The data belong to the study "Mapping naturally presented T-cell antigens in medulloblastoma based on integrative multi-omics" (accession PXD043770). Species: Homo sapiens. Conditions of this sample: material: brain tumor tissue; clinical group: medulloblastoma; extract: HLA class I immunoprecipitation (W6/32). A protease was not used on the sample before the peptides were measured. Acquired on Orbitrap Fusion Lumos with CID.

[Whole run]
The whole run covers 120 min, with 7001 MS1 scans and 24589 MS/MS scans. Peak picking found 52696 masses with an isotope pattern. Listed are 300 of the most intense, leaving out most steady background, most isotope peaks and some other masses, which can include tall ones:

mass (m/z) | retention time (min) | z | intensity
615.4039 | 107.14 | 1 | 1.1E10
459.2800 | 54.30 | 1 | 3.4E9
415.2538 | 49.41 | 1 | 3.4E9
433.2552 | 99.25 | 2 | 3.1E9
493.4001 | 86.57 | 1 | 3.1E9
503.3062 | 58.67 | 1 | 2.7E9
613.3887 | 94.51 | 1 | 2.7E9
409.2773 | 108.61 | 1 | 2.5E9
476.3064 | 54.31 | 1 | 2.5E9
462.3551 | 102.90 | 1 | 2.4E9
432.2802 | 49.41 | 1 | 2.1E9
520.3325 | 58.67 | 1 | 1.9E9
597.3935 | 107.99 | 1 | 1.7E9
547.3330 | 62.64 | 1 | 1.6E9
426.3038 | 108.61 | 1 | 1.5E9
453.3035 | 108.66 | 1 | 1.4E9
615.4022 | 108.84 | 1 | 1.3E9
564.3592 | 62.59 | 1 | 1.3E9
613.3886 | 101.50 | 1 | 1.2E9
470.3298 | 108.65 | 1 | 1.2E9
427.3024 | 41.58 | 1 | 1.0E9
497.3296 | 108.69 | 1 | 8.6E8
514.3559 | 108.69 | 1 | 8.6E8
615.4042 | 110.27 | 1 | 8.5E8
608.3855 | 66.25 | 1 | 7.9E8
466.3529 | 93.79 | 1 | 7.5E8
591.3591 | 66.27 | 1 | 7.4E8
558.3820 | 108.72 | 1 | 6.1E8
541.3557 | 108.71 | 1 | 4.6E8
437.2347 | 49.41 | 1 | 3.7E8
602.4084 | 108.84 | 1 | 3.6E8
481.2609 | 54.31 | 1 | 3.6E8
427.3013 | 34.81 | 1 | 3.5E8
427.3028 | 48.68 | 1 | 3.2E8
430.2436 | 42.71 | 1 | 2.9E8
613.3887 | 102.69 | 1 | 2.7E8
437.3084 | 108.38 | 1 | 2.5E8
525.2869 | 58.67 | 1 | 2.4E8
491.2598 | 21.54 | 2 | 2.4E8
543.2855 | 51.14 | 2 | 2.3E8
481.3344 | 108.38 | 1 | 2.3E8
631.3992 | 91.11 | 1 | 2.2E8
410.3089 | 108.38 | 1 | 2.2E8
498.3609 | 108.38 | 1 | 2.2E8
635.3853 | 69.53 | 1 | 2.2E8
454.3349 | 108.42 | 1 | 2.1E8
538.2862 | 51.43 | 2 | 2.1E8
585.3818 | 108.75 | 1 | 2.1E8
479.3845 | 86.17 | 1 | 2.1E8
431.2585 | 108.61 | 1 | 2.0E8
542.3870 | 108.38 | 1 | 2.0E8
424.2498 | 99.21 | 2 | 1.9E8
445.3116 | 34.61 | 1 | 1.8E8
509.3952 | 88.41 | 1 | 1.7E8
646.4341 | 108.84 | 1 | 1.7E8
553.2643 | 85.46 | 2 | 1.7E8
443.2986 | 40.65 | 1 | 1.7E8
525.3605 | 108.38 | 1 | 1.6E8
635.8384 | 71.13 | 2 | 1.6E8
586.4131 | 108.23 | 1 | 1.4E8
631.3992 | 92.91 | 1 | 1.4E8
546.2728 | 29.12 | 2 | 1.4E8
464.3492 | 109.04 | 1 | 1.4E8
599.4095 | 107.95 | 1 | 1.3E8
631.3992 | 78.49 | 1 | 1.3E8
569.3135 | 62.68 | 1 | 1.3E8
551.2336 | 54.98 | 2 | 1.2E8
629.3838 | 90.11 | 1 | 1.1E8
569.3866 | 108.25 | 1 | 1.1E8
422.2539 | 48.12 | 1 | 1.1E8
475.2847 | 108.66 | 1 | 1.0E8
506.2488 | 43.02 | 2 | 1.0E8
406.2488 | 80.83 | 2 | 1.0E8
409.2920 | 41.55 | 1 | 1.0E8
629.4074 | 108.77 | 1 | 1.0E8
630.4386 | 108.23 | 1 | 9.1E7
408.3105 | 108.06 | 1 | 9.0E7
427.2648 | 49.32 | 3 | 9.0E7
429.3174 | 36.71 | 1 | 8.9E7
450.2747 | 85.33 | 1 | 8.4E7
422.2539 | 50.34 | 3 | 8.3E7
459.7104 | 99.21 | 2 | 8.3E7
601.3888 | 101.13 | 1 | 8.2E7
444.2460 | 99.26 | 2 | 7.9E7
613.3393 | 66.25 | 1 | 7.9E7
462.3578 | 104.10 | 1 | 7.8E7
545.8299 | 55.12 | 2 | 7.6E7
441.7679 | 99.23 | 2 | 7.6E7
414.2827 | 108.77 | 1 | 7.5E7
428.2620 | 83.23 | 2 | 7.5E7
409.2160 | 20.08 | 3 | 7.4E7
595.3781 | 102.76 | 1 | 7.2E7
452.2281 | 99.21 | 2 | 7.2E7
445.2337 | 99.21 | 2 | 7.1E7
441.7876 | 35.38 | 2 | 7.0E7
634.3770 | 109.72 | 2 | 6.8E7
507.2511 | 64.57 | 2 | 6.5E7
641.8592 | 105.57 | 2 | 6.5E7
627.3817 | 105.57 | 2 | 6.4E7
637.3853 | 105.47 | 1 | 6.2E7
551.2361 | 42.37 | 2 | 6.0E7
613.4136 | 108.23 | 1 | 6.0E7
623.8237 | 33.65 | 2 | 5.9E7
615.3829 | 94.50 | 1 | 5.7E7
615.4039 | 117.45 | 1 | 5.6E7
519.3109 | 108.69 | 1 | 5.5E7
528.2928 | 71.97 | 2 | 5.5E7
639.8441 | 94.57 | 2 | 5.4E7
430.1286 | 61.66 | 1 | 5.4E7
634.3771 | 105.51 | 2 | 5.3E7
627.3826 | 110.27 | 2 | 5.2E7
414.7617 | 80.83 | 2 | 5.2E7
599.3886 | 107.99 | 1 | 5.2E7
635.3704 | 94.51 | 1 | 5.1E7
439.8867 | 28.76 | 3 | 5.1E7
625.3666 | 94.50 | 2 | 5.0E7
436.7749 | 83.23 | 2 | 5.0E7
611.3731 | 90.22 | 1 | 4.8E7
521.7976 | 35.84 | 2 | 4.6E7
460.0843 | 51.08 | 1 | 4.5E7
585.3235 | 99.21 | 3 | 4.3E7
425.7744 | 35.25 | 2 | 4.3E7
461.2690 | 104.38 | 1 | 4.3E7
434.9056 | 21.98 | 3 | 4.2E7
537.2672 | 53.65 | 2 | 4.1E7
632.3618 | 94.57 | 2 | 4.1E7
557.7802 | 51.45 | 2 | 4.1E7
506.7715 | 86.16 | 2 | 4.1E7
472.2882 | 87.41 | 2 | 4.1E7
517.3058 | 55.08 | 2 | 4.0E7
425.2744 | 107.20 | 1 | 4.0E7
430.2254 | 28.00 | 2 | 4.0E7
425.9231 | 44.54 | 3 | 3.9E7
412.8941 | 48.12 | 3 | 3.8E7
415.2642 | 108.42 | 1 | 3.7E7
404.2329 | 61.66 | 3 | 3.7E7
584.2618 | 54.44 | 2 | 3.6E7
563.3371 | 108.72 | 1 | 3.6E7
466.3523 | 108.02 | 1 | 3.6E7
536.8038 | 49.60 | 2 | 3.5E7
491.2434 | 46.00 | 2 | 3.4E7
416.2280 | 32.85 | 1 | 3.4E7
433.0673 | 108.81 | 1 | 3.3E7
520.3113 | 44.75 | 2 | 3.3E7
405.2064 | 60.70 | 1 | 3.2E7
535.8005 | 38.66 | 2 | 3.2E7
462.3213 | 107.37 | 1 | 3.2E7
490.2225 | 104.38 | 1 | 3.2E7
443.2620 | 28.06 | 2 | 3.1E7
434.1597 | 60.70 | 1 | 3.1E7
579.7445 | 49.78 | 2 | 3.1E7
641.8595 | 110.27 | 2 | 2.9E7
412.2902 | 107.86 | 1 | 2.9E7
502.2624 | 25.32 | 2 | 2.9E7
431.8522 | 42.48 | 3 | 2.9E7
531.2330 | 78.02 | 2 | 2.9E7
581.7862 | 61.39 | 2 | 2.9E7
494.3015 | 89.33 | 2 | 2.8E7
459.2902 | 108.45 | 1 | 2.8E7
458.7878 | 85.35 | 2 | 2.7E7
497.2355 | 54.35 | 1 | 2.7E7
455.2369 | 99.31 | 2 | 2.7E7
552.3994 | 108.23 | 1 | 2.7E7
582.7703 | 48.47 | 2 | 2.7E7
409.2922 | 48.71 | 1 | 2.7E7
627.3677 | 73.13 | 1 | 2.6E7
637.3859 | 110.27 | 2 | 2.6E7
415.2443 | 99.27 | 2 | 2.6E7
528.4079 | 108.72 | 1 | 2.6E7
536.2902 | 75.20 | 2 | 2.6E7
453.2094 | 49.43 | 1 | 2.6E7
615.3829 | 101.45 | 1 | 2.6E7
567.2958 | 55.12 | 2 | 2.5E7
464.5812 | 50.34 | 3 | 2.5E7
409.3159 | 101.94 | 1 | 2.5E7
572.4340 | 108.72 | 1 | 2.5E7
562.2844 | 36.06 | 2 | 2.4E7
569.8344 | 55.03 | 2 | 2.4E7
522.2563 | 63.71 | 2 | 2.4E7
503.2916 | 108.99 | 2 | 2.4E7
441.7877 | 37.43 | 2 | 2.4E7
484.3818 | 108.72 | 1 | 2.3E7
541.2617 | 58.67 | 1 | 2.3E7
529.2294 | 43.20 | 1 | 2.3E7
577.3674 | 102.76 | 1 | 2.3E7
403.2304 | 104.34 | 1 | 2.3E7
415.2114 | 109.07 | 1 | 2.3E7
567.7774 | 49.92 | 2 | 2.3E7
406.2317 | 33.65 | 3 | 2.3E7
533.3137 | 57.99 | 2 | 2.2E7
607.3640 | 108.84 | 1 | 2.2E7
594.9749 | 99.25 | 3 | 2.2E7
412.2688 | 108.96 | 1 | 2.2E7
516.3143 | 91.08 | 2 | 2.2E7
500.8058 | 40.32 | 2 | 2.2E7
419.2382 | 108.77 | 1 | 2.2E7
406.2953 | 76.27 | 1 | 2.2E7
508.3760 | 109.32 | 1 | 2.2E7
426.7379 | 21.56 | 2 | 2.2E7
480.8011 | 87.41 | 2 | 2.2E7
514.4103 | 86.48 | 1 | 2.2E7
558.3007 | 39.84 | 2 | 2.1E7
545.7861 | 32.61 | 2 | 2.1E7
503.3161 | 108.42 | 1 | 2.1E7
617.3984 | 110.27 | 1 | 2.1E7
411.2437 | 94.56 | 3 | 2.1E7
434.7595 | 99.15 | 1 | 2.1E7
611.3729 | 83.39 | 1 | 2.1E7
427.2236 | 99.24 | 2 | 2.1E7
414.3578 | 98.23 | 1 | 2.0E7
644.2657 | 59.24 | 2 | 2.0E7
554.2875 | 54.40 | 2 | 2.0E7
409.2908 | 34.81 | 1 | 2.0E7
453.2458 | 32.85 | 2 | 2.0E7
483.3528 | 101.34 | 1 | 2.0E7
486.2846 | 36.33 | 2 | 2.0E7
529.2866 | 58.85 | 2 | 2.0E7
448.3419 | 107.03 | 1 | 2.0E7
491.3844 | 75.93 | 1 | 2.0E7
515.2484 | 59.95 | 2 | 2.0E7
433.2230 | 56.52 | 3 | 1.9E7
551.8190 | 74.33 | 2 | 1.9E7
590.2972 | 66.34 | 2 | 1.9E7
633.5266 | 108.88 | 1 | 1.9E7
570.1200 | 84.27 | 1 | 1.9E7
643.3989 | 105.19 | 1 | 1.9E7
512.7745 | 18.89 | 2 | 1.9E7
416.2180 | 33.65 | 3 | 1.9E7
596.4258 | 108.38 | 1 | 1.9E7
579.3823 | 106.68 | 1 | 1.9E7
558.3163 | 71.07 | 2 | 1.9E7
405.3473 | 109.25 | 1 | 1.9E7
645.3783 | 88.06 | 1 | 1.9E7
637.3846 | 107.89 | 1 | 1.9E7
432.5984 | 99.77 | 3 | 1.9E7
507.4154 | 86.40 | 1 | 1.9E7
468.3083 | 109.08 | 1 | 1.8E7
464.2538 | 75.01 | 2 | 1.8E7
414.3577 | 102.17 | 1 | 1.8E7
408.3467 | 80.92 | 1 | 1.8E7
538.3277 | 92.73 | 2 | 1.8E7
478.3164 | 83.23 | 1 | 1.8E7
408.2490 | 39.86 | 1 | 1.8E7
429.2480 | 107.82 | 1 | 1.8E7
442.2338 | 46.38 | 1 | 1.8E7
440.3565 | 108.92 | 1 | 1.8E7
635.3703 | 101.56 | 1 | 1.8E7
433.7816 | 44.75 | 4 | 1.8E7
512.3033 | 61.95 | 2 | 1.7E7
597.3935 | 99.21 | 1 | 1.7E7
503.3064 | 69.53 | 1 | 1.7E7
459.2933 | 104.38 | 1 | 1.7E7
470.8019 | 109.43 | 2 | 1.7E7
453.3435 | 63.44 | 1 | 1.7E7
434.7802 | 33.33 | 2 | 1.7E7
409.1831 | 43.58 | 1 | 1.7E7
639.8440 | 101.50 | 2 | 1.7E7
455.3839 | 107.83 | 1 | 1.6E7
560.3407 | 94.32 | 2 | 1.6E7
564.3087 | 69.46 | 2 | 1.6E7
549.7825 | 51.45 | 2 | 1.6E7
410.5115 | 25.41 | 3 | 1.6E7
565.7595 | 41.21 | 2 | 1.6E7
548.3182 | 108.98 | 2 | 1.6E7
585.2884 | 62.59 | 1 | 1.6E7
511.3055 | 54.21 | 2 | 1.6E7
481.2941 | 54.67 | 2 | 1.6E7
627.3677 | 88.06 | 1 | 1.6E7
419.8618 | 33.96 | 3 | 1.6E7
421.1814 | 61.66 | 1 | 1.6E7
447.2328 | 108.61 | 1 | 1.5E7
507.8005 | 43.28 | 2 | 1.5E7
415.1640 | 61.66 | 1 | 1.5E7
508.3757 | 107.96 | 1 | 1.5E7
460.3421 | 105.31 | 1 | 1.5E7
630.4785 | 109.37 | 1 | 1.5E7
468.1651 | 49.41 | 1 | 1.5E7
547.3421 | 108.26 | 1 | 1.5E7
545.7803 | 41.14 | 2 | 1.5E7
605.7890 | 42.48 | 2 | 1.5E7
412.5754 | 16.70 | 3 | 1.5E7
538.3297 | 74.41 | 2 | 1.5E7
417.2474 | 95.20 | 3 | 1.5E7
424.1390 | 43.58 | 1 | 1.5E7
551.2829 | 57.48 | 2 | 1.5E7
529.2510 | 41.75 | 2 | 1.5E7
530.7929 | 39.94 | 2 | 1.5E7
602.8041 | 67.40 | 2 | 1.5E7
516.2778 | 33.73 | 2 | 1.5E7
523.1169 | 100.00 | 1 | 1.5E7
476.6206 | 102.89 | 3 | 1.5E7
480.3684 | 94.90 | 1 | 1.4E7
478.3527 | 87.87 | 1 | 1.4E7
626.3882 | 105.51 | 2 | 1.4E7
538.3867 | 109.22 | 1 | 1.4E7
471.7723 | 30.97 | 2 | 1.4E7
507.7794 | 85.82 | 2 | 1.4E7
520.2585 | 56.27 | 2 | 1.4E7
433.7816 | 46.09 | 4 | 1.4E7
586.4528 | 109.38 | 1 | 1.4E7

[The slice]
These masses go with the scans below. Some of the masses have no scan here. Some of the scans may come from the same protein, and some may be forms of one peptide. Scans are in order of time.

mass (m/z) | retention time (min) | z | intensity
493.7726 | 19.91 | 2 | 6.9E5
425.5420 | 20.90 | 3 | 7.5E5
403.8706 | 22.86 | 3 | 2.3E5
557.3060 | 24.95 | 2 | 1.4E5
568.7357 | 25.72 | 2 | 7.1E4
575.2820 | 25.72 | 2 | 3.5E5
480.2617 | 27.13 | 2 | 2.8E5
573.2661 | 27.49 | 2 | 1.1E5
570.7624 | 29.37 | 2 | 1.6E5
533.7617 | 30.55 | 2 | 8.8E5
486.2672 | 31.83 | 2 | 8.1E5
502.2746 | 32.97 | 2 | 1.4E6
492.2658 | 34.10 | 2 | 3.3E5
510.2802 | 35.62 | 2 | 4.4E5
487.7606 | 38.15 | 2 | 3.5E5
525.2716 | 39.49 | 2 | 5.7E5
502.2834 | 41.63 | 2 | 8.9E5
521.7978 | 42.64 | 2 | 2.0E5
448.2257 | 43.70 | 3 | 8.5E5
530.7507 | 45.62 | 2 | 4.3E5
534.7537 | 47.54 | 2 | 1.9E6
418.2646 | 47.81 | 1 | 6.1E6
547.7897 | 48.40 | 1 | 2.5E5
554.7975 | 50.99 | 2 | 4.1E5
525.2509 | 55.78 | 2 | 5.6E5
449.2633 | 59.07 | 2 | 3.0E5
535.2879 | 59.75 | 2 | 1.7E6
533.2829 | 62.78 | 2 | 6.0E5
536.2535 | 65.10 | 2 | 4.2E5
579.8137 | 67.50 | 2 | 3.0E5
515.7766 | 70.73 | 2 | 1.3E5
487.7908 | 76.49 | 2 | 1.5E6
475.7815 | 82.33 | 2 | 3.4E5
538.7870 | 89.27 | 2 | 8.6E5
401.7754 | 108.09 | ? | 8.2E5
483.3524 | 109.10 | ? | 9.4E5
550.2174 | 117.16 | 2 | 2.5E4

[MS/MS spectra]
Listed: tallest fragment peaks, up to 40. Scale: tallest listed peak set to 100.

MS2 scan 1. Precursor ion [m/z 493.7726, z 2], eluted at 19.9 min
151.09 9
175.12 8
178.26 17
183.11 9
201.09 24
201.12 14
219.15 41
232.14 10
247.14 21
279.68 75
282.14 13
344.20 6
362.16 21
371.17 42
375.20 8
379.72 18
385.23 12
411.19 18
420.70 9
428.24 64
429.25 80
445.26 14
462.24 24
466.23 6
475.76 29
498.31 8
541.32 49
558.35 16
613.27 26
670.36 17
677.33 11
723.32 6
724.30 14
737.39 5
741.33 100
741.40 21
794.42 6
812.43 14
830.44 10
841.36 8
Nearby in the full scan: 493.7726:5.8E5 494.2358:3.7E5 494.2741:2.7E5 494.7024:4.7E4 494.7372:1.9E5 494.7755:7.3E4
Peptide call: EVAELGRGR
Conf.: 99%
Could also be: nothing close
Protein: Triple functional domain protein (TRIO, O75962)
Peak annotations:
175.12	y1
232.14	y2
445.26	y4
558.35	y5
279.68	y5 2+
344.20	y6 2+
379.72	y7 2+
429.25	y8 2+
812.43	b8
428.24	y4-NH3
541.32	y5-NH3
670.36	y6-NH3
741.40	y7-NH3
282.14	b3-H2O
411.19	b4-H2O
737.39	b7-H2O
794.42	b8-H2O
201.12	a2
201.09	AE internal

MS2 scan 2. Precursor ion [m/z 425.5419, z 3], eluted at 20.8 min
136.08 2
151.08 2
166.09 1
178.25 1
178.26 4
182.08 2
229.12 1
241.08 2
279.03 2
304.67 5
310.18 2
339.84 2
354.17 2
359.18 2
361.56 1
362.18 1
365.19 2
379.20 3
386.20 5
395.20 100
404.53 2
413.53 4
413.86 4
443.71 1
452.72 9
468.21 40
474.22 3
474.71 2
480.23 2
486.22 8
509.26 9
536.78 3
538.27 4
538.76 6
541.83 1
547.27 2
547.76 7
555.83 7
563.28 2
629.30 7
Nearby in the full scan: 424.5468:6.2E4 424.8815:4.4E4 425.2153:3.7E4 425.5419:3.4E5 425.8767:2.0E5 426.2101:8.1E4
Peptide call: QELDARHDKY
Conf.: 99%
Could also be: nothing close
Protein: Translin-associated protein X (TSNAX, Q99598)
Peak annotations:
182.08	y1
310.18	y2
395.20	y6 2+
452.72	y7 2+
509.26	y8 2+
339.84	y8 3+
486.22	b4
547.27	b9 2+
386.20	y6-H2O 2+
443.71	y7-H2O 2+
241.08	b2-NH3
354.17	b3-NH3
468.21	b4-H2O
474.22	b8-H2O 2+
474.71	b8-NH3 2+
538.27	b9-H2O 2+
538.76	b9-NH3 2+
229.12	LD internal
480.23	DARH internal
136.08	immonium Y

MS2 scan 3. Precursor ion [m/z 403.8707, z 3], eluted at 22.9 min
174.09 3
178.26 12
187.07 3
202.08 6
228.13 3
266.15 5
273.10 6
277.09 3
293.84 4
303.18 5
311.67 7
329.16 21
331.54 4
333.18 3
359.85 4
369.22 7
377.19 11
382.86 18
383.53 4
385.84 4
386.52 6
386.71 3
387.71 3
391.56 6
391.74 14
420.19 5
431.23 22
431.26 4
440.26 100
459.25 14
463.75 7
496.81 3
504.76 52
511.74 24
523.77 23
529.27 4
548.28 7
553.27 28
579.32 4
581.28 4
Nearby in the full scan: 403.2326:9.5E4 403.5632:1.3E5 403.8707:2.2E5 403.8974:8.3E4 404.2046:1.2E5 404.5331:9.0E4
Peptide call: NSFSDRTVQR
Conf.: 99%
Could also be: nothing close
Protein: VWFA and cache domain-containing protein 1 (CACHD1, Q5VU97)
Peak annotations:
303.18	y2
387.71	y6 2+
431.23	y7 2+
504.76	y8 2+
548.28	y9 2+
202.08	b2
174.09	a2

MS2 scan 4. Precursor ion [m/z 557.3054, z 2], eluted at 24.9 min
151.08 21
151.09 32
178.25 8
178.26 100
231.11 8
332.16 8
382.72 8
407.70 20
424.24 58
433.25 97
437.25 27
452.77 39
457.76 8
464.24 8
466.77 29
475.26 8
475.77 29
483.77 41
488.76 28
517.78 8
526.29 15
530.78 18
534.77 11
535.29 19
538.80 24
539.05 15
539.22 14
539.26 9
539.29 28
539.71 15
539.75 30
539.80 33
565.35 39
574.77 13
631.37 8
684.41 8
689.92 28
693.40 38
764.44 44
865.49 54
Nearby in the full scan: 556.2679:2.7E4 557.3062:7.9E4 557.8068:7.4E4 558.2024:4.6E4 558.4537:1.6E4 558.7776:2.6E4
Peptide call: FTTAQKRVY
Conf.: 99%
Could also be: nothing close
Protein: Regulator of G-protein signaling 2 (RGS2, P41220)
Peak annotations:
437.25	y3
565.35	y4
693.40	y5
764.44	y6
382.72	y6 2+
865.49	y7
433.25	y7 2+
483.77	y8 2+
466.77	b8 2+
424.24	y7-H2O 2+
475.26	y8-NH3 2+
231.11	b2-H2O
332.16	b3-H2O
457.76	b8-H2O 2+

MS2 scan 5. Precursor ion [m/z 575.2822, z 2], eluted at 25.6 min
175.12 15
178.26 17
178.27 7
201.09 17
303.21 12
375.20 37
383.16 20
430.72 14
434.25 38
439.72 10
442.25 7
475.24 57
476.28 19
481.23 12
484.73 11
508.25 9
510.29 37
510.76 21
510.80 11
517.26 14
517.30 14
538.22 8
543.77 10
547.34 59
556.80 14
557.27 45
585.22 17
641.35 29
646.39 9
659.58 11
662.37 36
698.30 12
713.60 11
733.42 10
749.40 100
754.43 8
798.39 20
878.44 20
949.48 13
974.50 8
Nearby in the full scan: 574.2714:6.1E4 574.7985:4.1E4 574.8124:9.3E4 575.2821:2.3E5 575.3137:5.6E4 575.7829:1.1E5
Peptide call: EAAESDIMKR
Conf.: 99%
Could also be: nothing close
Protein: Sodium/potassium-transporting ATPase subunit alpha-2 (ATP1A2, P50993) (or a close relative)
Peak annotations:
175.12	y1
303.21	y2
434.25	y3
547.34	y4
662.37	y5
749.40	y6
375.20	y6 2+
878.44	y7
439.72	y7 2+
949.48	y8
475.24	y8 2+
510.76	y9 2+
201.09	b2
430.72	y7-H2O 2+
383.16	b4-H2O
585.22	b6-H2O
698.30	b7-H2O

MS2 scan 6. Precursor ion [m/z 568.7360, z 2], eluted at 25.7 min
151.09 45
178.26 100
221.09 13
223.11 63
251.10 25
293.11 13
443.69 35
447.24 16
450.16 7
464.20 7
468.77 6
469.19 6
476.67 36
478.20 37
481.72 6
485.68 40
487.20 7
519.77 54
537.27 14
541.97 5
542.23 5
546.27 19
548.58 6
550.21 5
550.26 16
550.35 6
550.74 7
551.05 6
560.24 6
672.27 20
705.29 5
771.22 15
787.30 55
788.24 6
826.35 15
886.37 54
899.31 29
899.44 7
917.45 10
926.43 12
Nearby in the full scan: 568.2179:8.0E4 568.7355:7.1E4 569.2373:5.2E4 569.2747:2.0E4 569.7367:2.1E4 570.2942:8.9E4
Peptide call: SYVDSHHEY
Conf.: 99%
Could also be: nothing close
Protein: Estrogen receptor beta (ESR2, Q92731)
Peak annotations:
672.27	y5
787.30	y6
886.37	y7
443.69	y7 2+
251.10	b2
826.35	b7
478.20	b8 2+
293.11	y2-H2O
469.19	b8-H2O 2+
223.11	a2

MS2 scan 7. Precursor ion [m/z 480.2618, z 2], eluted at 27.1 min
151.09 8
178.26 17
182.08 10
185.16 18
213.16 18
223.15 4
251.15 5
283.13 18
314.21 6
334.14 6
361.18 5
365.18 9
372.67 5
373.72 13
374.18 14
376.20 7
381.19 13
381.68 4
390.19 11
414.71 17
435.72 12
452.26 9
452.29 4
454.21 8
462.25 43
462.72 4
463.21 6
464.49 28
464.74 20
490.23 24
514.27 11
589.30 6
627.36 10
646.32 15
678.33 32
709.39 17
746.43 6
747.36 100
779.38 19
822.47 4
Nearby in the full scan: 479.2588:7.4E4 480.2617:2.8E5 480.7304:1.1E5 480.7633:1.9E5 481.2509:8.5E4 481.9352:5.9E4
Peptide call: IVTGVEEGR
Conf.: 99%
Could also be: nothing close
Protein: Sodium/potassium-transporting ATPase subunit alpha-2 (ATP1A2, P50993) (or a close relative)
Peak annotations:
361.18	y3
490.23	y4
589.30	y5
646.32	y6
747.36	y7
374.18	y7 2+
213.16	b2
314.21	b3
365.18	y7-H2O 2+
414.71	y8-H2O 2+
452.29	b5-H2O
185.16	a2

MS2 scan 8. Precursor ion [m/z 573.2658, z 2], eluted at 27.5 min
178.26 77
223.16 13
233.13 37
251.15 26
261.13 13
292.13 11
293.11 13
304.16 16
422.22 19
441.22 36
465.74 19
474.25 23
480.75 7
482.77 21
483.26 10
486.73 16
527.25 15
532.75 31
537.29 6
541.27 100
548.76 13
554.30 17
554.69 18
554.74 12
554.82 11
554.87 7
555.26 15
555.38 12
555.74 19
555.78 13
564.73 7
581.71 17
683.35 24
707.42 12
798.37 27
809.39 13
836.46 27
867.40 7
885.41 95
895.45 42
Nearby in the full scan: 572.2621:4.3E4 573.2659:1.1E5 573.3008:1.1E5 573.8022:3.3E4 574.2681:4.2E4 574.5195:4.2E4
Peptide call: M[+15.9949]ISDEIHER
Conf.: 99%
Could also be: nothing close
Protein: SH3 domain-binding protein 5 (SH3BP5, O60239)
Peak annotations:
304.16	y2
441.22	y3
554.30	y4
683.35	y5
798.37	y6
885.41	y7
261.13	b2
867.40	y7-H2O
233.13	a2
541.27	prec-CH4SO 2+

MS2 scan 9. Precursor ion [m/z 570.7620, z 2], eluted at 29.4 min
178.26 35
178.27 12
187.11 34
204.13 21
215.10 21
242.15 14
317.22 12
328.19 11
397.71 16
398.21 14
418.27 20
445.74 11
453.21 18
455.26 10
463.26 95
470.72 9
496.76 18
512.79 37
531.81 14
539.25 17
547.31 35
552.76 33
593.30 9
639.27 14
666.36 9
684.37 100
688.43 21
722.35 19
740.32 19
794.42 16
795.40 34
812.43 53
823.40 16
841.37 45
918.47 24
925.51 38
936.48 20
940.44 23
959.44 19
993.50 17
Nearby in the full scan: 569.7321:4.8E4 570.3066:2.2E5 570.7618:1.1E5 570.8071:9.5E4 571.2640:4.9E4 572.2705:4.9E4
Peptide call: AEVTTDDRAY
Conf.: 90%
Could also be: nothing close
Protein: Protein transport protein Sec24C (SEC24C, P53992)
Peak annotations:
639.27	y5
740.32	y6
841.37	y7
940.44	y8
470.72	y8 2+
959.44	b9
Likely also present: DVIQHETIGK (2+), giving y2 204.13, b2 215.10, y3 317.22, b3 328.19, y4 418.27, y5 547.31, b5 593.30, y6 684.37, b6 722.35, y7 812.43, b7 823.40, y8 925.51, b8 936.48, b9 993.50

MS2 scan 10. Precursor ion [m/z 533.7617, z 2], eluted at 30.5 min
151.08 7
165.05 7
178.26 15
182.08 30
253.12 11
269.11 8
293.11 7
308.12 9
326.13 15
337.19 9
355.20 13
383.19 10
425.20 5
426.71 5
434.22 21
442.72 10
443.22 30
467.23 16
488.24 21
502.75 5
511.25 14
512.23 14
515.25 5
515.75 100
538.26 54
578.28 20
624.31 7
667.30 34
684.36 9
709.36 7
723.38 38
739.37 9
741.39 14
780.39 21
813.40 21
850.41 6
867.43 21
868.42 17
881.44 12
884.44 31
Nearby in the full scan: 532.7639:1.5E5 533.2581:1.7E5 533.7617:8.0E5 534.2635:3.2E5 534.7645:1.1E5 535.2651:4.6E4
Peptide call: QGTLEAREY
Conf.: 99%
Could also be: nothing close
Protein: Leukocyte immunoglobulin-like receptor subfamily B member 4 (LILRB4, Q8NHJ6)
Peak annotations:
182.08	y1
467.23	y3
538.26	y4
667.30	y5
780.39	y6
881.44	y7
443.22	b8 2+
293.11	y2-H2O
383.19	b4-NH3
511.25	b5-H2O
512.23	b5-NH3
739.37	b7-NH3
867.43	b8-H2O
868.42	b8-NH3
434.22	b8-H2O 2+
Likely also present: EEVRQVGSY (2+), giving y2 269.11, y3 326.13, y4 425.20, y6 709.36, b6 741.39

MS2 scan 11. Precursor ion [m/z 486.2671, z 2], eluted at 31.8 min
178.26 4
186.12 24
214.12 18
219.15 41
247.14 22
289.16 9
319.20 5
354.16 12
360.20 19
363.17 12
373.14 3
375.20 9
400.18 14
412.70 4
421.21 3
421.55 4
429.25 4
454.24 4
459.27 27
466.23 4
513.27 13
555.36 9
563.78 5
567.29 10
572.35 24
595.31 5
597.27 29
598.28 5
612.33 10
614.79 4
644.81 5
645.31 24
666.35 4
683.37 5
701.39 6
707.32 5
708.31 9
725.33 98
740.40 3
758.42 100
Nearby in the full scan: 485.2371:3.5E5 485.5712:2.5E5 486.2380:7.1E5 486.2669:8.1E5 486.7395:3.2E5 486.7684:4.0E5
Peptide call: NVGIEVQGR
Conf.: 60%
Could also be: NVGEIVQGR, 35%
The order of two neighbouring residues is in doubt.
Protein: Cis-aconitate decarboxylase (ACOD1, A6NK06), if the peptide is right
Peak annotations for the leading candidate:
360.20	y3
459.27	y4
701.39	y6
758.42	y7
429.25	y8 2+
214.12	b2
513.27	b5
612.33	b6
595.31	b6-NH3
186.12	a2
Likely also present: FVQMM[+15.9949]TAK (2+), giving b2 247.14, y3 319.20, b3 375.20, y4 466.23, y5 597.27, y6 725.33

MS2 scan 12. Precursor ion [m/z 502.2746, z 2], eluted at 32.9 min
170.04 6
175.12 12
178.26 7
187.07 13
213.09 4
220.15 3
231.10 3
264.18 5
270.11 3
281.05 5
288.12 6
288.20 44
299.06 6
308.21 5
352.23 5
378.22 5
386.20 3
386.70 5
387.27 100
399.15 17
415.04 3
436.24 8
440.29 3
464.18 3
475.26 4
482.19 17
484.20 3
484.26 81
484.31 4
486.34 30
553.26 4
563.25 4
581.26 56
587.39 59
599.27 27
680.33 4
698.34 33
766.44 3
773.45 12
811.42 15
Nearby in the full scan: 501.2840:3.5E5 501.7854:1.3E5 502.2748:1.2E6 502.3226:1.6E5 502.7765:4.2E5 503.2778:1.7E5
Peptide call: ETGETVVLR
Conf.: 99%
Could also be: nothing close
Protein: Triple functional domain protein (TRIO, O75962)
Peak annotations:
175.12	y1
288.20	y2
387.27	y3
486.34	y4
587.39	y5
773.45	y7
231.10	b2
288.12	b3
378.22	y7-H2O 2+
213.09	b2-H2O
270.11	b3-H2O
399.15	b4-H2O
599.27	b6-H2O
698.34	b7-H2O
811.42	b8-H2O
187.07	GE internal

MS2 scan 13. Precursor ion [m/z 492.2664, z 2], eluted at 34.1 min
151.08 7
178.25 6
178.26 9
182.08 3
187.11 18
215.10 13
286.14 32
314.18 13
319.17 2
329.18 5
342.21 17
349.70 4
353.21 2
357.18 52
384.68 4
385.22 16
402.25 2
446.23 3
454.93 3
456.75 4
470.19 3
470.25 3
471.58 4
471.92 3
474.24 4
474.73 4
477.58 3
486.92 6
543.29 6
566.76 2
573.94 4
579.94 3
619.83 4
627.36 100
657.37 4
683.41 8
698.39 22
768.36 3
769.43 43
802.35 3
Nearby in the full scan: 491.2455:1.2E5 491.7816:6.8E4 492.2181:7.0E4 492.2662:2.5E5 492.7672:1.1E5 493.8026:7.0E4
Peptide call: DVAAPQINR
Conf.: 99%
Could also be: nothing close
Protein: DCC-interacting protein 13-beta (APPL2, Q8NEU8)
Peak annotations:
402.25	y3
627.36	y5
314.18	y5 2+
698.39	y6
349.70	y6 2+
769.43	y7
385.22	y7 2+
215.10	b2
286.14	b3
357.18	b4
187.11	a2
329.18	a4

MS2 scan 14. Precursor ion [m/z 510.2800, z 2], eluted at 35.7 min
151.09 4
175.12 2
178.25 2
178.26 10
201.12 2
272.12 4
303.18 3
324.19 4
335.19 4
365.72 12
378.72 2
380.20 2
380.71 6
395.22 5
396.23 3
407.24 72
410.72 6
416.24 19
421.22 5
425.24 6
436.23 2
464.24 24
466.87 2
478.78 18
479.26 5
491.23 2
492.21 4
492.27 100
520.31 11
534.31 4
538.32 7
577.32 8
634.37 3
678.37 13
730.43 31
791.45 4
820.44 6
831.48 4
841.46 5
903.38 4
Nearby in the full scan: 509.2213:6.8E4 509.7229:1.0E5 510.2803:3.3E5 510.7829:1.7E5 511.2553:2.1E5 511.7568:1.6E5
Peptide call: TSTPVIVM[+15.9949]R
Conf.: 99%
Could also be: nothing close
Protein: PAS domain-containing serine/threonine-protein kinase (PASK, Q96RG2)
Peak annotations:
175.12	y1
421.22	y3
534.31	y4
730.43	y6
365.72	y6 2+
831.48	y7
416.24	y7 2+
407.24	y7-H2O 2+
272.12	b3-H2O

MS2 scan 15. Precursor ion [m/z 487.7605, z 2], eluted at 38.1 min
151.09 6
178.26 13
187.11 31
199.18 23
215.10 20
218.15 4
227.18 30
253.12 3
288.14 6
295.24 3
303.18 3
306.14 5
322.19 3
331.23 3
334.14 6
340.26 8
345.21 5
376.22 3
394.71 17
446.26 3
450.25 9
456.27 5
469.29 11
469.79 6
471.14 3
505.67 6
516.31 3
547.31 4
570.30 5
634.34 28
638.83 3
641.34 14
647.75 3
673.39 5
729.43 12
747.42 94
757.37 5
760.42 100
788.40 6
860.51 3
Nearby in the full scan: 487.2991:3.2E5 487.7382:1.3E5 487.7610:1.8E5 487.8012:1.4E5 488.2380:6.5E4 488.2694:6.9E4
Peptide call: DVSDNIIAK
Conf.: 99%
Could also be: nothing close
Protein: HEAT repeat-containing protein 1 (HEATR1, Q9H583)
Peak annotations:
218.15	y2
331.23	y3
673.39	y6
760.42	y7
215.10	b2
757.37	b7
187.11	a2

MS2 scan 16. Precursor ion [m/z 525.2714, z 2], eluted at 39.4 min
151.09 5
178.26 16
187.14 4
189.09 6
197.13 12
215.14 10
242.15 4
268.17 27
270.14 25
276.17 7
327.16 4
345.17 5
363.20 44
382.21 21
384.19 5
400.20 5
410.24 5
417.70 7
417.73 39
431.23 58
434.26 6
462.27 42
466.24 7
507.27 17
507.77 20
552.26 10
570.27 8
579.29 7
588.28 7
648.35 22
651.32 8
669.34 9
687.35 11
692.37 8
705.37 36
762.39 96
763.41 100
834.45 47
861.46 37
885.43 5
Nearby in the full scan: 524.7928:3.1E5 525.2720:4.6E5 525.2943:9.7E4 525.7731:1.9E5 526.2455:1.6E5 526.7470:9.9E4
Peptide call: STVGGWVSTR
Conf.: 99%
Could also be: nothing close
Protein: Alkyldihydroxyacetonephosphate synthase, peroxisomal (AGPS, O00116)
Peak annotations:
276.17	y2
363.20	y3
462.27	y4
648.35	y5
705.37	y6
762.39	y7
861.46	y8
431.23	y8 2+
189.09	b2
345.17	b4
588.28	b6
687.35	b7
270.14	b3-H2O
327.16	b4-H2O
384.19	b5-H2O
570.27	b6-H2O
669.34	b7-H2O
400.20	VGGW internal

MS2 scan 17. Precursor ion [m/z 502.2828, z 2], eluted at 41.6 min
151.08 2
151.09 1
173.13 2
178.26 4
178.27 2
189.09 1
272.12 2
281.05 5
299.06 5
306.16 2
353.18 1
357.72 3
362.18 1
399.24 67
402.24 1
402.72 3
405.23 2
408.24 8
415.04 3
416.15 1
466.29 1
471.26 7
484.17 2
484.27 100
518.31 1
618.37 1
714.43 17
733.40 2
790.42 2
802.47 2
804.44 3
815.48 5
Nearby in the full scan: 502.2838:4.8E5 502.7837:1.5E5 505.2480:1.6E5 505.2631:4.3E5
Relative to scan 14, the neutral mass is about 15.99 Da lighter. Shifted by that mass, divided by the ion's charge: scan 14's y3 to 405.23, y4 to 518.31, y6 to 714.43, y6 2+ to 357.72, y7 to 815.48.
Peptide call: TSTPVIVMR
Conf.: 99%
Could also be: nothing close
Protein: PAS domain-containing serine/threonine-protein kinase (PASK, Q96RG2)
Peak annotations:
306.16	y2
405.23	y3
518.31	y4
714.43	y6
357.72	y6 2+
815.48	y7
408.24	y7 2+
189.09	b2
399.24	y7-H2O 2+
272.12	b3-H2O

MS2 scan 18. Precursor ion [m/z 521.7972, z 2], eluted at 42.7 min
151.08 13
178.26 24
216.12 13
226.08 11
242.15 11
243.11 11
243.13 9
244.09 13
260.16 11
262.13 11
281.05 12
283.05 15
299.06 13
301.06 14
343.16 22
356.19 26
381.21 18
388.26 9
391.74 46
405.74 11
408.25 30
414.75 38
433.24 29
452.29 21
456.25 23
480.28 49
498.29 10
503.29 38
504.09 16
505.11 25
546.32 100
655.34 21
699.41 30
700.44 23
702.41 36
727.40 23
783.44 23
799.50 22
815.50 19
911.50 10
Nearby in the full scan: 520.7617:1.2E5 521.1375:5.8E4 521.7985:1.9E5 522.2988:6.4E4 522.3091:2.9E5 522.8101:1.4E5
Peptide call: NEVAQLKQL
Conf.: 99%
Could also be: nothing close
Protein: Cyclic AMP-dependent transcription factor ATF-2 (ATF2, P15336) (or a close relative)
Peak annotations:
260.16	y2
388.26	y3
700.44	y6
799.50	y7
244.09	b2
343.16	b3
655.34	b6
783.44	b7
911.50	b8
456.25	b8 2+
242.15	y2-H2O
243.13	y2-NH3
391.74	y7-NH3 2+
226.08	b2-H2O
Likely also present: EVIGVLAQSK (2+), giving y4 433.24, b5 498.29, y5 546.32, y7 702.41, y8 815.50

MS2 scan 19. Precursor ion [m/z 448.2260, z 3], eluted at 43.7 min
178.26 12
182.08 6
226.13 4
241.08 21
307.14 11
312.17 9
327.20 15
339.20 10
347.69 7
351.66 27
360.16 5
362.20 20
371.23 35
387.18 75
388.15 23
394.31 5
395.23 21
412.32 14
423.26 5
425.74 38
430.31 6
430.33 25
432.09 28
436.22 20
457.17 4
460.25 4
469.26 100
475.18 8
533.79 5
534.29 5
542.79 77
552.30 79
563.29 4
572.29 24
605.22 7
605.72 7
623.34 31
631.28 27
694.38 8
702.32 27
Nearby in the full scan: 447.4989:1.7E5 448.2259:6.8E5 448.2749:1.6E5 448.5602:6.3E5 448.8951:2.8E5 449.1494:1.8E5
Peptide call: EEFSRAAEKLY
Conf.: 99%
Could also be: nothing close
Protein: Signal recognition particle 9 kDa protein (SRP9, P49458)
Peak annotations:
182.08	y1
423.26	y3
552.30	y4
623.34	y5
312.17	y5 2+
694.38	y6
347.69	y6 2+
425.74	y7 2+
469.26	y8 2+
542.79	y9 2+
362.20	y9 3+
534.29	y4-H2O
460.25	y8-H2O 2+
533.79	y9-H2O 2+
241.08	b2-H2O
388.15	b3-H2O
475.18	b4-H2O
631.28	b5-H2O
702.32	b6-H2O
351.66	b6-H2O 2+
387.18	b7-H2O 2+
572.29	b10-H2O 2+
371.23	EKL internal

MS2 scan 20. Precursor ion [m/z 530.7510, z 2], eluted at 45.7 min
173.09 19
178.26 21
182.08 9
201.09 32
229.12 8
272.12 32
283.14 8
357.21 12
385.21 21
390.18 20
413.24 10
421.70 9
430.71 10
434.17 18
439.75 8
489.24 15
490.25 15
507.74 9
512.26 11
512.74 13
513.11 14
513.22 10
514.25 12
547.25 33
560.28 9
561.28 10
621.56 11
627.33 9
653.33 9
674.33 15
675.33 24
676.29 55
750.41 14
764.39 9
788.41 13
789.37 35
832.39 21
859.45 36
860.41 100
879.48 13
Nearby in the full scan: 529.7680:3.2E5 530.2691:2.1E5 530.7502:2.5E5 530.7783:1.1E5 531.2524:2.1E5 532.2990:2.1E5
Peptide call: AEALELHDY
Conf.: 99%
Could also be: nothing close
Protein: Bromodomain-containing protein 3 (BRD3, Q15059)
Peak annotations:
182.08	y1
434.17	y3
547.25	y4
676.29	y5
789.37	y6
860.41	y7
430.71	y7 2+
201.09	b2
272.12	b3
385.21	b4
514.25	b5
627.33	b6
764.39	b7
421.70	y7-H2O 2+
173.09	a2
357.21	a4

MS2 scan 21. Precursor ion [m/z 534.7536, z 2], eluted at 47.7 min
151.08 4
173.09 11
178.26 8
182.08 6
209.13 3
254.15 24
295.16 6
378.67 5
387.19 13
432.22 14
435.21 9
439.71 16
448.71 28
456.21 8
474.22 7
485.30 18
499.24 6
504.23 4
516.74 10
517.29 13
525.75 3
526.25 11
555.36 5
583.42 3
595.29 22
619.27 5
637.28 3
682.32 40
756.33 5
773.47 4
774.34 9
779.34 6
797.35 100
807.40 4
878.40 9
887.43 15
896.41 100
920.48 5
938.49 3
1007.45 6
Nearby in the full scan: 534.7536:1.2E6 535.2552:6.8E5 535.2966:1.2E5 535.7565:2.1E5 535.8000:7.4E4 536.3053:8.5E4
Peptide call: ATVDSYHLY
Conf.: 99%
Could also be: nothing close
Protein: Activating transcription factor 7-interacting protein 1 (ATF7IP, Q6VMQ6)
Peak annotations:
182.08	y1
295.16	y2
432.22	y3
595.29	y4
682.32	y5
797.35	y6
896.41	y7
448.71	y7 2+
499.24	y8 2+
173.09	b2
387.19	b4
474.22	b5
637.28	b6
774.34	b7
887.43	b8
779.34	y6-H2O
878.40	y7-H2O
439.71	y7-H2O 2+
254.15	b3-H2O
456.21	b5-H2O
619.27	b6-H2O
756.33	b7-H2O
378.67	b7-H2O 2+
435.21	b8-H2O 2+
525.75	prec-H2O 2+

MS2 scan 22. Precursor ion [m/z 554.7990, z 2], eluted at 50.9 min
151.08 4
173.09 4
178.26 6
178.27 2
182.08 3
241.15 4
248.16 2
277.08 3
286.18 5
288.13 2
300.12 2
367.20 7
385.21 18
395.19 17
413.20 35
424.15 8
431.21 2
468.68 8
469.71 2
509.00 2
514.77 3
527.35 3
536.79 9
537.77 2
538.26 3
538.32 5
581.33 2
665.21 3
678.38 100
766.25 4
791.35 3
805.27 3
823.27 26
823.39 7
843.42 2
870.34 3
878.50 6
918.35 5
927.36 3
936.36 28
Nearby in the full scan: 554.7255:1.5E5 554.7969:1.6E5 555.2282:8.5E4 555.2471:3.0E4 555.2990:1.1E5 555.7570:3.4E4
Peptide call: ETSLPSFVTK
Conf.: 90%
Could also be: nothing close
Protein: Protein prenyltransferase alpha subunit repeat-containing protein 1 (PTAR1, Q7Z6K3)
Peak annotations:
248.16	y2
581.33	y5
678.38	y6
878.50	y8
431.21	b4
300.12	b3-H2O
413.20	b4-H2O
843.42	b8-H2O
385.21	SLPS internal

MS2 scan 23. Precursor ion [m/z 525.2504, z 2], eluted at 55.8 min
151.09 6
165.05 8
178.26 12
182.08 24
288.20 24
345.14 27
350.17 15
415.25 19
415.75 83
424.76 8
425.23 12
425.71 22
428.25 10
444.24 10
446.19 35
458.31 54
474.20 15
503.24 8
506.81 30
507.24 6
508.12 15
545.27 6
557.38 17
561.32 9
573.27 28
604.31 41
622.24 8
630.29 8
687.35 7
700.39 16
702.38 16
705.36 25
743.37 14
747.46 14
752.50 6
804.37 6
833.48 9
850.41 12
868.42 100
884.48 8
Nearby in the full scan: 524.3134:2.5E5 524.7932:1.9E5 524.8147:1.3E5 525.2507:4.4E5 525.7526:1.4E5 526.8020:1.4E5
Peptide call: QVYGGVTYY
Conf.: 99%
Could also be: nothing close
Protein: Protein CASC3 (CASC3, O15234)
Peak annotations:
182.08	y1
345.14	y2
446.19	y3
604.31	b6
705.36	b7
868.42	b8
687.35	b7-H2O
850.41	b8-H2O
Likely also present: SEIKLEPSF (2+), giving y3 350.17, b6 700.39, y7 833.48, b8 884.48

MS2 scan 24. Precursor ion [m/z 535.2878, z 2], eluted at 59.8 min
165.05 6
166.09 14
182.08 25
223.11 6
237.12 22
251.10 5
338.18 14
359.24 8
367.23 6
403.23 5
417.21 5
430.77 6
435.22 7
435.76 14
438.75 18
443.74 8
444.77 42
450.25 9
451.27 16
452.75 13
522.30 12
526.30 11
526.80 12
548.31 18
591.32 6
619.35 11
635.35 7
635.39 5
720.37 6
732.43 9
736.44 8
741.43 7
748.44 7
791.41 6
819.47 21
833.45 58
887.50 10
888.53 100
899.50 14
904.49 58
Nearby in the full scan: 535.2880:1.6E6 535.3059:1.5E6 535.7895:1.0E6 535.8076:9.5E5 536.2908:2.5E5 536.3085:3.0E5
Peptide call: YSALREIAF
Conf.: 99%
Could also be: nothing close
Protein: Arginyl-tRNA--protein transferase 1 (ATE1, O95260)
Peak annotations:
166.09	y1
237.12	y2
635.35	y5
748.44	y6
819.47	y7
251.10	b2
435.22	b4
591.32	b5
720.37	b6
833.45	b7
904.49	b8
452.75	b8 2+
417.21	b4-H2O
443.74	b8-H2O 2+
223.11	a2
Likely also present: AVYTIALRY (2+), giving y1 182.08, y2 338.18, y3 451.27, y4 522.30, b5 548.31, b6 619.35, y5 635.39, b7 732.43, y6 736.44, b8 888.53, y7 899.50

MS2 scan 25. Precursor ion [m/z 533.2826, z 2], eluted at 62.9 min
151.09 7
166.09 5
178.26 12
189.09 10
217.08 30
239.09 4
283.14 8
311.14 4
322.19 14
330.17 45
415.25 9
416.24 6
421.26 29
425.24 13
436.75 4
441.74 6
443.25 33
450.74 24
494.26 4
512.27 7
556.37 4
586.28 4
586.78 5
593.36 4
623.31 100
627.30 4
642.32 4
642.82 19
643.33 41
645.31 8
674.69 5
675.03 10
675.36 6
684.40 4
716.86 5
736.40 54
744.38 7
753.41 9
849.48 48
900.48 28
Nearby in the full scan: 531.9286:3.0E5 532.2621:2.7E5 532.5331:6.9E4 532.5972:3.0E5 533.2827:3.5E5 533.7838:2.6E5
Peptide call: SELLSDVRF
Conf.: 99%
Could also be: nothing close
Protein: BTB/POZ domain-containing protein 1 (BTBD1, Q9H0C5)
Peak annotations:
166.09	y1
322.19	y2
421.26	y3
623.31	y5
736.40	y6
849.48	y7
425.24	y7 2+
217.08	b2
330.17	b3
443.25	b4
645.31	b6
744.38	b7
900.48	b8
450.74	b8 2+
416.24	y7-H2O 2+
512.27	b5-H2O
627.30	b6-H2O
441.74	b8-H2O 2+
189.09	a2
415.25	a4

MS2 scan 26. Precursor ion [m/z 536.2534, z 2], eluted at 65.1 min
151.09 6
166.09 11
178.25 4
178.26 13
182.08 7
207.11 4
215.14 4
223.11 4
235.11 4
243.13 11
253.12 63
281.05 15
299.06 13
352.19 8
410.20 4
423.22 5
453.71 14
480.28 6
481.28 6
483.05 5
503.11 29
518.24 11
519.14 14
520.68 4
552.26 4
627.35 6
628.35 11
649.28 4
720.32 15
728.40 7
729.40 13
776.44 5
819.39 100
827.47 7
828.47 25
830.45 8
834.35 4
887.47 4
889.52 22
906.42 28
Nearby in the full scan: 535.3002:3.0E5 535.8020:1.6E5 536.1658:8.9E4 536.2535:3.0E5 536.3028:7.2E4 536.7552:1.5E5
Peptide call: QEYVEAVSF
Conf.: 99%
Could also be: nothing close
Protein: Translin-associated protein X (TSNAX, Q99598)
Peak annotations:
166.09	y1
253.12	y2
352.19	y3
423.22	y4
552.26	y5
649.28	b5
720.32	b6
819.39	b7
906.42	b8
235.11	y2-H2O
Likely also present: LEVTFGKLY (2+), giving y1 182.08, b2 243.13, y4 480.28, y5 627.35, y6 728.40, y7 827.47

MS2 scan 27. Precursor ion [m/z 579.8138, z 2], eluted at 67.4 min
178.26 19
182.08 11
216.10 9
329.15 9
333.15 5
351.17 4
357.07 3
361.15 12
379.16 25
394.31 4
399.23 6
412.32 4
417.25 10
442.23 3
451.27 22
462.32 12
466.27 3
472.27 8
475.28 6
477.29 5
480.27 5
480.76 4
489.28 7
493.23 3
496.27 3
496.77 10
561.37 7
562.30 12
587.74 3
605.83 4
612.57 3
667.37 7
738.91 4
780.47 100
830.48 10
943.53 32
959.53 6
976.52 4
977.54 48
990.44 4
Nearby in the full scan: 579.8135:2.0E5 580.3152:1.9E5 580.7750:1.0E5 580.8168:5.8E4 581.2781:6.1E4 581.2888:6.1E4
Peptide call: NTYPIKLFY
Conf.: 99%
Could also be: nothing close
Protein: Protein transport protein Sec61 subunit alpha isoform 1 (SEC61A1, P61619)
Peak annotations:
182.08	y1
329.15	y2
442.23	y3
780.47	y6
943.53	y7
472.27	y7 2+
216.10	b2
379.16	b3
830.48	b7
977.54	b8
489.28	b8 2+
361.15	b3-H2O
959.53	b8-H2O
480.27	b8-H2O 2+
480.76	b8-NH3 2+
351.17	a3

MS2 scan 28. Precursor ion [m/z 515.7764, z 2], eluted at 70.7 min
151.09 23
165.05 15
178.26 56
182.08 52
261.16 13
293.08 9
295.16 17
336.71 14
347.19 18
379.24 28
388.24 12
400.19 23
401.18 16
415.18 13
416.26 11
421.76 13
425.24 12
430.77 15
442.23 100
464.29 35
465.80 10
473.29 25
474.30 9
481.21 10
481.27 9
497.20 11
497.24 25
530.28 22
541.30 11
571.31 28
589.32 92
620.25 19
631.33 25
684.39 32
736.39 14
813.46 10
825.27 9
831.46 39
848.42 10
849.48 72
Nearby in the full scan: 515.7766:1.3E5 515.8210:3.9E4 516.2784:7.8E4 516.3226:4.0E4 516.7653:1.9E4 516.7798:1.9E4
Peptide call: TVTSTVFLY
Conf.: 99%
Could also be: nothing close
Protein: Protein lifeguard 4 (TMBIM4, Q9HC24)
Peak annotations:
182.08	y1
295.16	y2
442.23	y3
541.30	y4
589.32	b6
736.39	b7
849.48	b8
571.31	b6-H2O
831.46	b8-H2O
261.16	FL internal

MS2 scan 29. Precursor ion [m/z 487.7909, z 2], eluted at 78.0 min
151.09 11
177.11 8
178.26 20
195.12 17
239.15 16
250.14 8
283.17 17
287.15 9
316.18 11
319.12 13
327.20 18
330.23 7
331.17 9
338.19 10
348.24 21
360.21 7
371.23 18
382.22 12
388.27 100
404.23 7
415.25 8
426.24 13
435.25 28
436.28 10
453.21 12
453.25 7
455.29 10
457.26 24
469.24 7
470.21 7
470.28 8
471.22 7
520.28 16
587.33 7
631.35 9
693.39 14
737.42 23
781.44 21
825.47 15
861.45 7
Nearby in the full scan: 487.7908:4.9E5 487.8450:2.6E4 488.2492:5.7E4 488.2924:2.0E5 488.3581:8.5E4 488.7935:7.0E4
Peptide call: no peptide assigned

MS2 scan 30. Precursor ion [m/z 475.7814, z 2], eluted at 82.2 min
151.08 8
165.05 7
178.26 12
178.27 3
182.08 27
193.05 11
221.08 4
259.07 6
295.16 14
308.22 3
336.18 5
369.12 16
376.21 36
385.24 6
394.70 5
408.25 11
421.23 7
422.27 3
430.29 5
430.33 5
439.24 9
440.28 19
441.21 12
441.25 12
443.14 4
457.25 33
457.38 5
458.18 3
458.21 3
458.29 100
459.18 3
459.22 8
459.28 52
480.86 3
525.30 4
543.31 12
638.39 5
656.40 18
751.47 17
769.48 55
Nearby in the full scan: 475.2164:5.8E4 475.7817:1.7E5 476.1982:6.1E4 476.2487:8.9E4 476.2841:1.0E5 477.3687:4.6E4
Peptide call: TILNTLIY
Conf.: 30%
Could also be: TLGSLALLY, 15%; LASLSALIY, 10%; AVTLSALIY, 10%
Another sequence also explains some of the peaks.
Peak annotations for the leading candidate:
182.08	y1
295.16	y2
408.25	y3
543.31	b5
656.40	b6
769.48	b7
525.30	b5-H2O
638.39	b6-H2O
751.47	b7-H2O

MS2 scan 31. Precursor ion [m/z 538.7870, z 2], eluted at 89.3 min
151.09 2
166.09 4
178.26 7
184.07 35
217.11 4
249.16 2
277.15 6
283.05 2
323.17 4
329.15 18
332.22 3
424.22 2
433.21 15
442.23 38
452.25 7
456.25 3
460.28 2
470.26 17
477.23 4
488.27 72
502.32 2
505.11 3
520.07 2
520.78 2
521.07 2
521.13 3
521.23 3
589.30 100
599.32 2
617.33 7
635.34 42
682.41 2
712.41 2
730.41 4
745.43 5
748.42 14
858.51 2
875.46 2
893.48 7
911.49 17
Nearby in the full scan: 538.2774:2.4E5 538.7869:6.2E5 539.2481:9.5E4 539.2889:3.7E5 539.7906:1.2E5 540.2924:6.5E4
Peptide call: VTSTVFLYF
Conf.: 99%
Could also be: nothing close
Protein: Protein lifeguard 4 (TMBIM4, Q9HC24)
Peak annotations:
166.09	y1
329.15	y2
442.23	y3
589.30	y4
488.27	b5
635.34	b6
748.42	b7
911.49	b8
424.22	y3-H2O
470.26	b5-H2O
617.33	b6-H2O
730.41	b7-H2O
893.48	b8-H2O
460.28	a5
249.16	LY-CO internal
277.15	LY internal

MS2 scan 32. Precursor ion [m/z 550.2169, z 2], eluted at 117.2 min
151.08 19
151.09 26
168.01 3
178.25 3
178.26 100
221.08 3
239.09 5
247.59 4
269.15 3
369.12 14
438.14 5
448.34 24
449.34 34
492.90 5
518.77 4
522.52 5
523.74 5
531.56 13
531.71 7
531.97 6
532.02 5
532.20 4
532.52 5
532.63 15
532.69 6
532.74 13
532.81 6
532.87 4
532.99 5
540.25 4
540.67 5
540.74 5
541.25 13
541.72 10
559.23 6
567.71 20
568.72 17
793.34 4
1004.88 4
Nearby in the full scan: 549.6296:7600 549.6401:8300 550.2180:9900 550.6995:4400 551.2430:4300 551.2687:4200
Peptide call: unknown

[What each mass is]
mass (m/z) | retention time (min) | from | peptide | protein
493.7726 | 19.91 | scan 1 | EVAELGRGR | TRIO
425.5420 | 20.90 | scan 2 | QELDARHDKY | TSNAX
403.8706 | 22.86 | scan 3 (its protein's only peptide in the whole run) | NSFSDRTVQR | CACHD1 (rests on one peptide)
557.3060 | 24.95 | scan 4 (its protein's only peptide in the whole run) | FTTAQKRVY | RGS2 (rests on one peptide)
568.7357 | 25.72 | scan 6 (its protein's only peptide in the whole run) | SYVDSHHEY | ESR2 (rests on one peptide)
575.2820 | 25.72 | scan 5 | EAAESDIMKR | ATP1A2 (or a close relative)
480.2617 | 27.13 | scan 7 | IVTGVEEGR | ATP1A2 (or a close relative)
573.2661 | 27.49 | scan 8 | M[+15.9949]ISDEIHER | SH3BP5
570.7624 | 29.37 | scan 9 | AEVTTDDRAY | SEC24C
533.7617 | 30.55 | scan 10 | QGTLEAREY | LILRB4
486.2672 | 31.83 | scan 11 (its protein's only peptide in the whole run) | NVGIEVQGR (uncertain) | ACOD1, if the peptide is right (rests on one peptide)
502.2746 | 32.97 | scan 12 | ETGETVVLR | TRIO
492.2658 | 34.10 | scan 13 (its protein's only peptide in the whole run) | DVAAPQINR | APPL2 (rests on one peptide)
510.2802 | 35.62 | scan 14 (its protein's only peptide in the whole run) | TSTPVIVM[+15.9949]R | PASK (rests on one peptide)
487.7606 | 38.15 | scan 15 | DVSDNIIAK | HEATR1
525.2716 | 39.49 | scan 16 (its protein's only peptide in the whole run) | STVGGWVSTR | AGPS (rests on one peptide)
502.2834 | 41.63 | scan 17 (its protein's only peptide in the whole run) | TSTPVIVMR | PASK (rests on one peptide)
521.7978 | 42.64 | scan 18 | NEVAQLKQL | ATF2 (or a close relative)
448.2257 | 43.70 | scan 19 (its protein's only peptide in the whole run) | EEFSRAAEKLY | SRP9 (rests on one peptide)
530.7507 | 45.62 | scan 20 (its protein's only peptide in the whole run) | AEALELHDY | BRD3 (rests on one peptide)
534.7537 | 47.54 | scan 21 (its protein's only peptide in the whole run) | ATVDSYHLY | ATF7IP (rests on one peptide)
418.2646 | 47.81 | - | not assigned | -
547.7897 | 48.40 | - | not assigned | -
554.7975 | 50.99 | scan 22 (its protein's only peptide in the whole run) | ETSLPSFVTK | PTAR1 (rests on one peptide)
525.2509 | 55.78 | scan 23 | QVYGGVTYY | CASC3
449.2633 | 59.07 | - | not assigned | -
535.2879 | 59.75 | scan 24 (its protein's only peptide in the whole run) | YSALREIAF | ATE1 (rests on one peptide)
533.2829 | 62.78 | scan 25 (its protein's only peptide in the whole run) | SELLSDVRF | BTBD1 (rests on one peptide)
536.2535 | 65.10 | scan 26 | QEYVEAVSF | TSNAX
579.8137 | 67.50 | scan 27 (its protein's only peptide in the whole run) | NTYPIKLFY | SEC61A1 (rests on one peptide)
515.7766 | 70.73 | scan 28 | TVTSTVFLY | TMBIM4
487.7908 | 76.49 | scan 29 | not assigned | -
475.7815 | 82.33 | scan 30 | TILNTLIY (only a guess) | -
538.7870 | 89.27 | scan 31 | VTSTVFLYF | TMBIM4
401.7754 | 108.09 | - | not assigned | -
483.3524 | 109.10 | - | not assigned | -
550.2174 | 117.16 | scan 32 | not assigned | -

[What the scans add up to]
- Scans 1 and 12: 2 peptides of Triple functional domain protein (TRIO, O75962). These scans cover residues 2697-2705 and 2798-2806 of its 3097 residues.
- Scans 2 and 26: 2 peptides of Translin-associated protein X (TSNAX, Q99598). These scans cover residues 44-53 and 125-133 of its 290 residues.
- Scans 5 and 7: 2 peptides of Sodium/potassium-transporting ATPase subunit alpha-2 (ATP1A2, P50993). These scans cover residues 755-763 and 822-831 of its 1020 residues. Each could also come from a close relative.
- Scans 28 and 31: 2 peptides of Protein lifeguard 4 (TMBIM4, Q9HC24). These scans cover residues 50-59 of its 238 residues.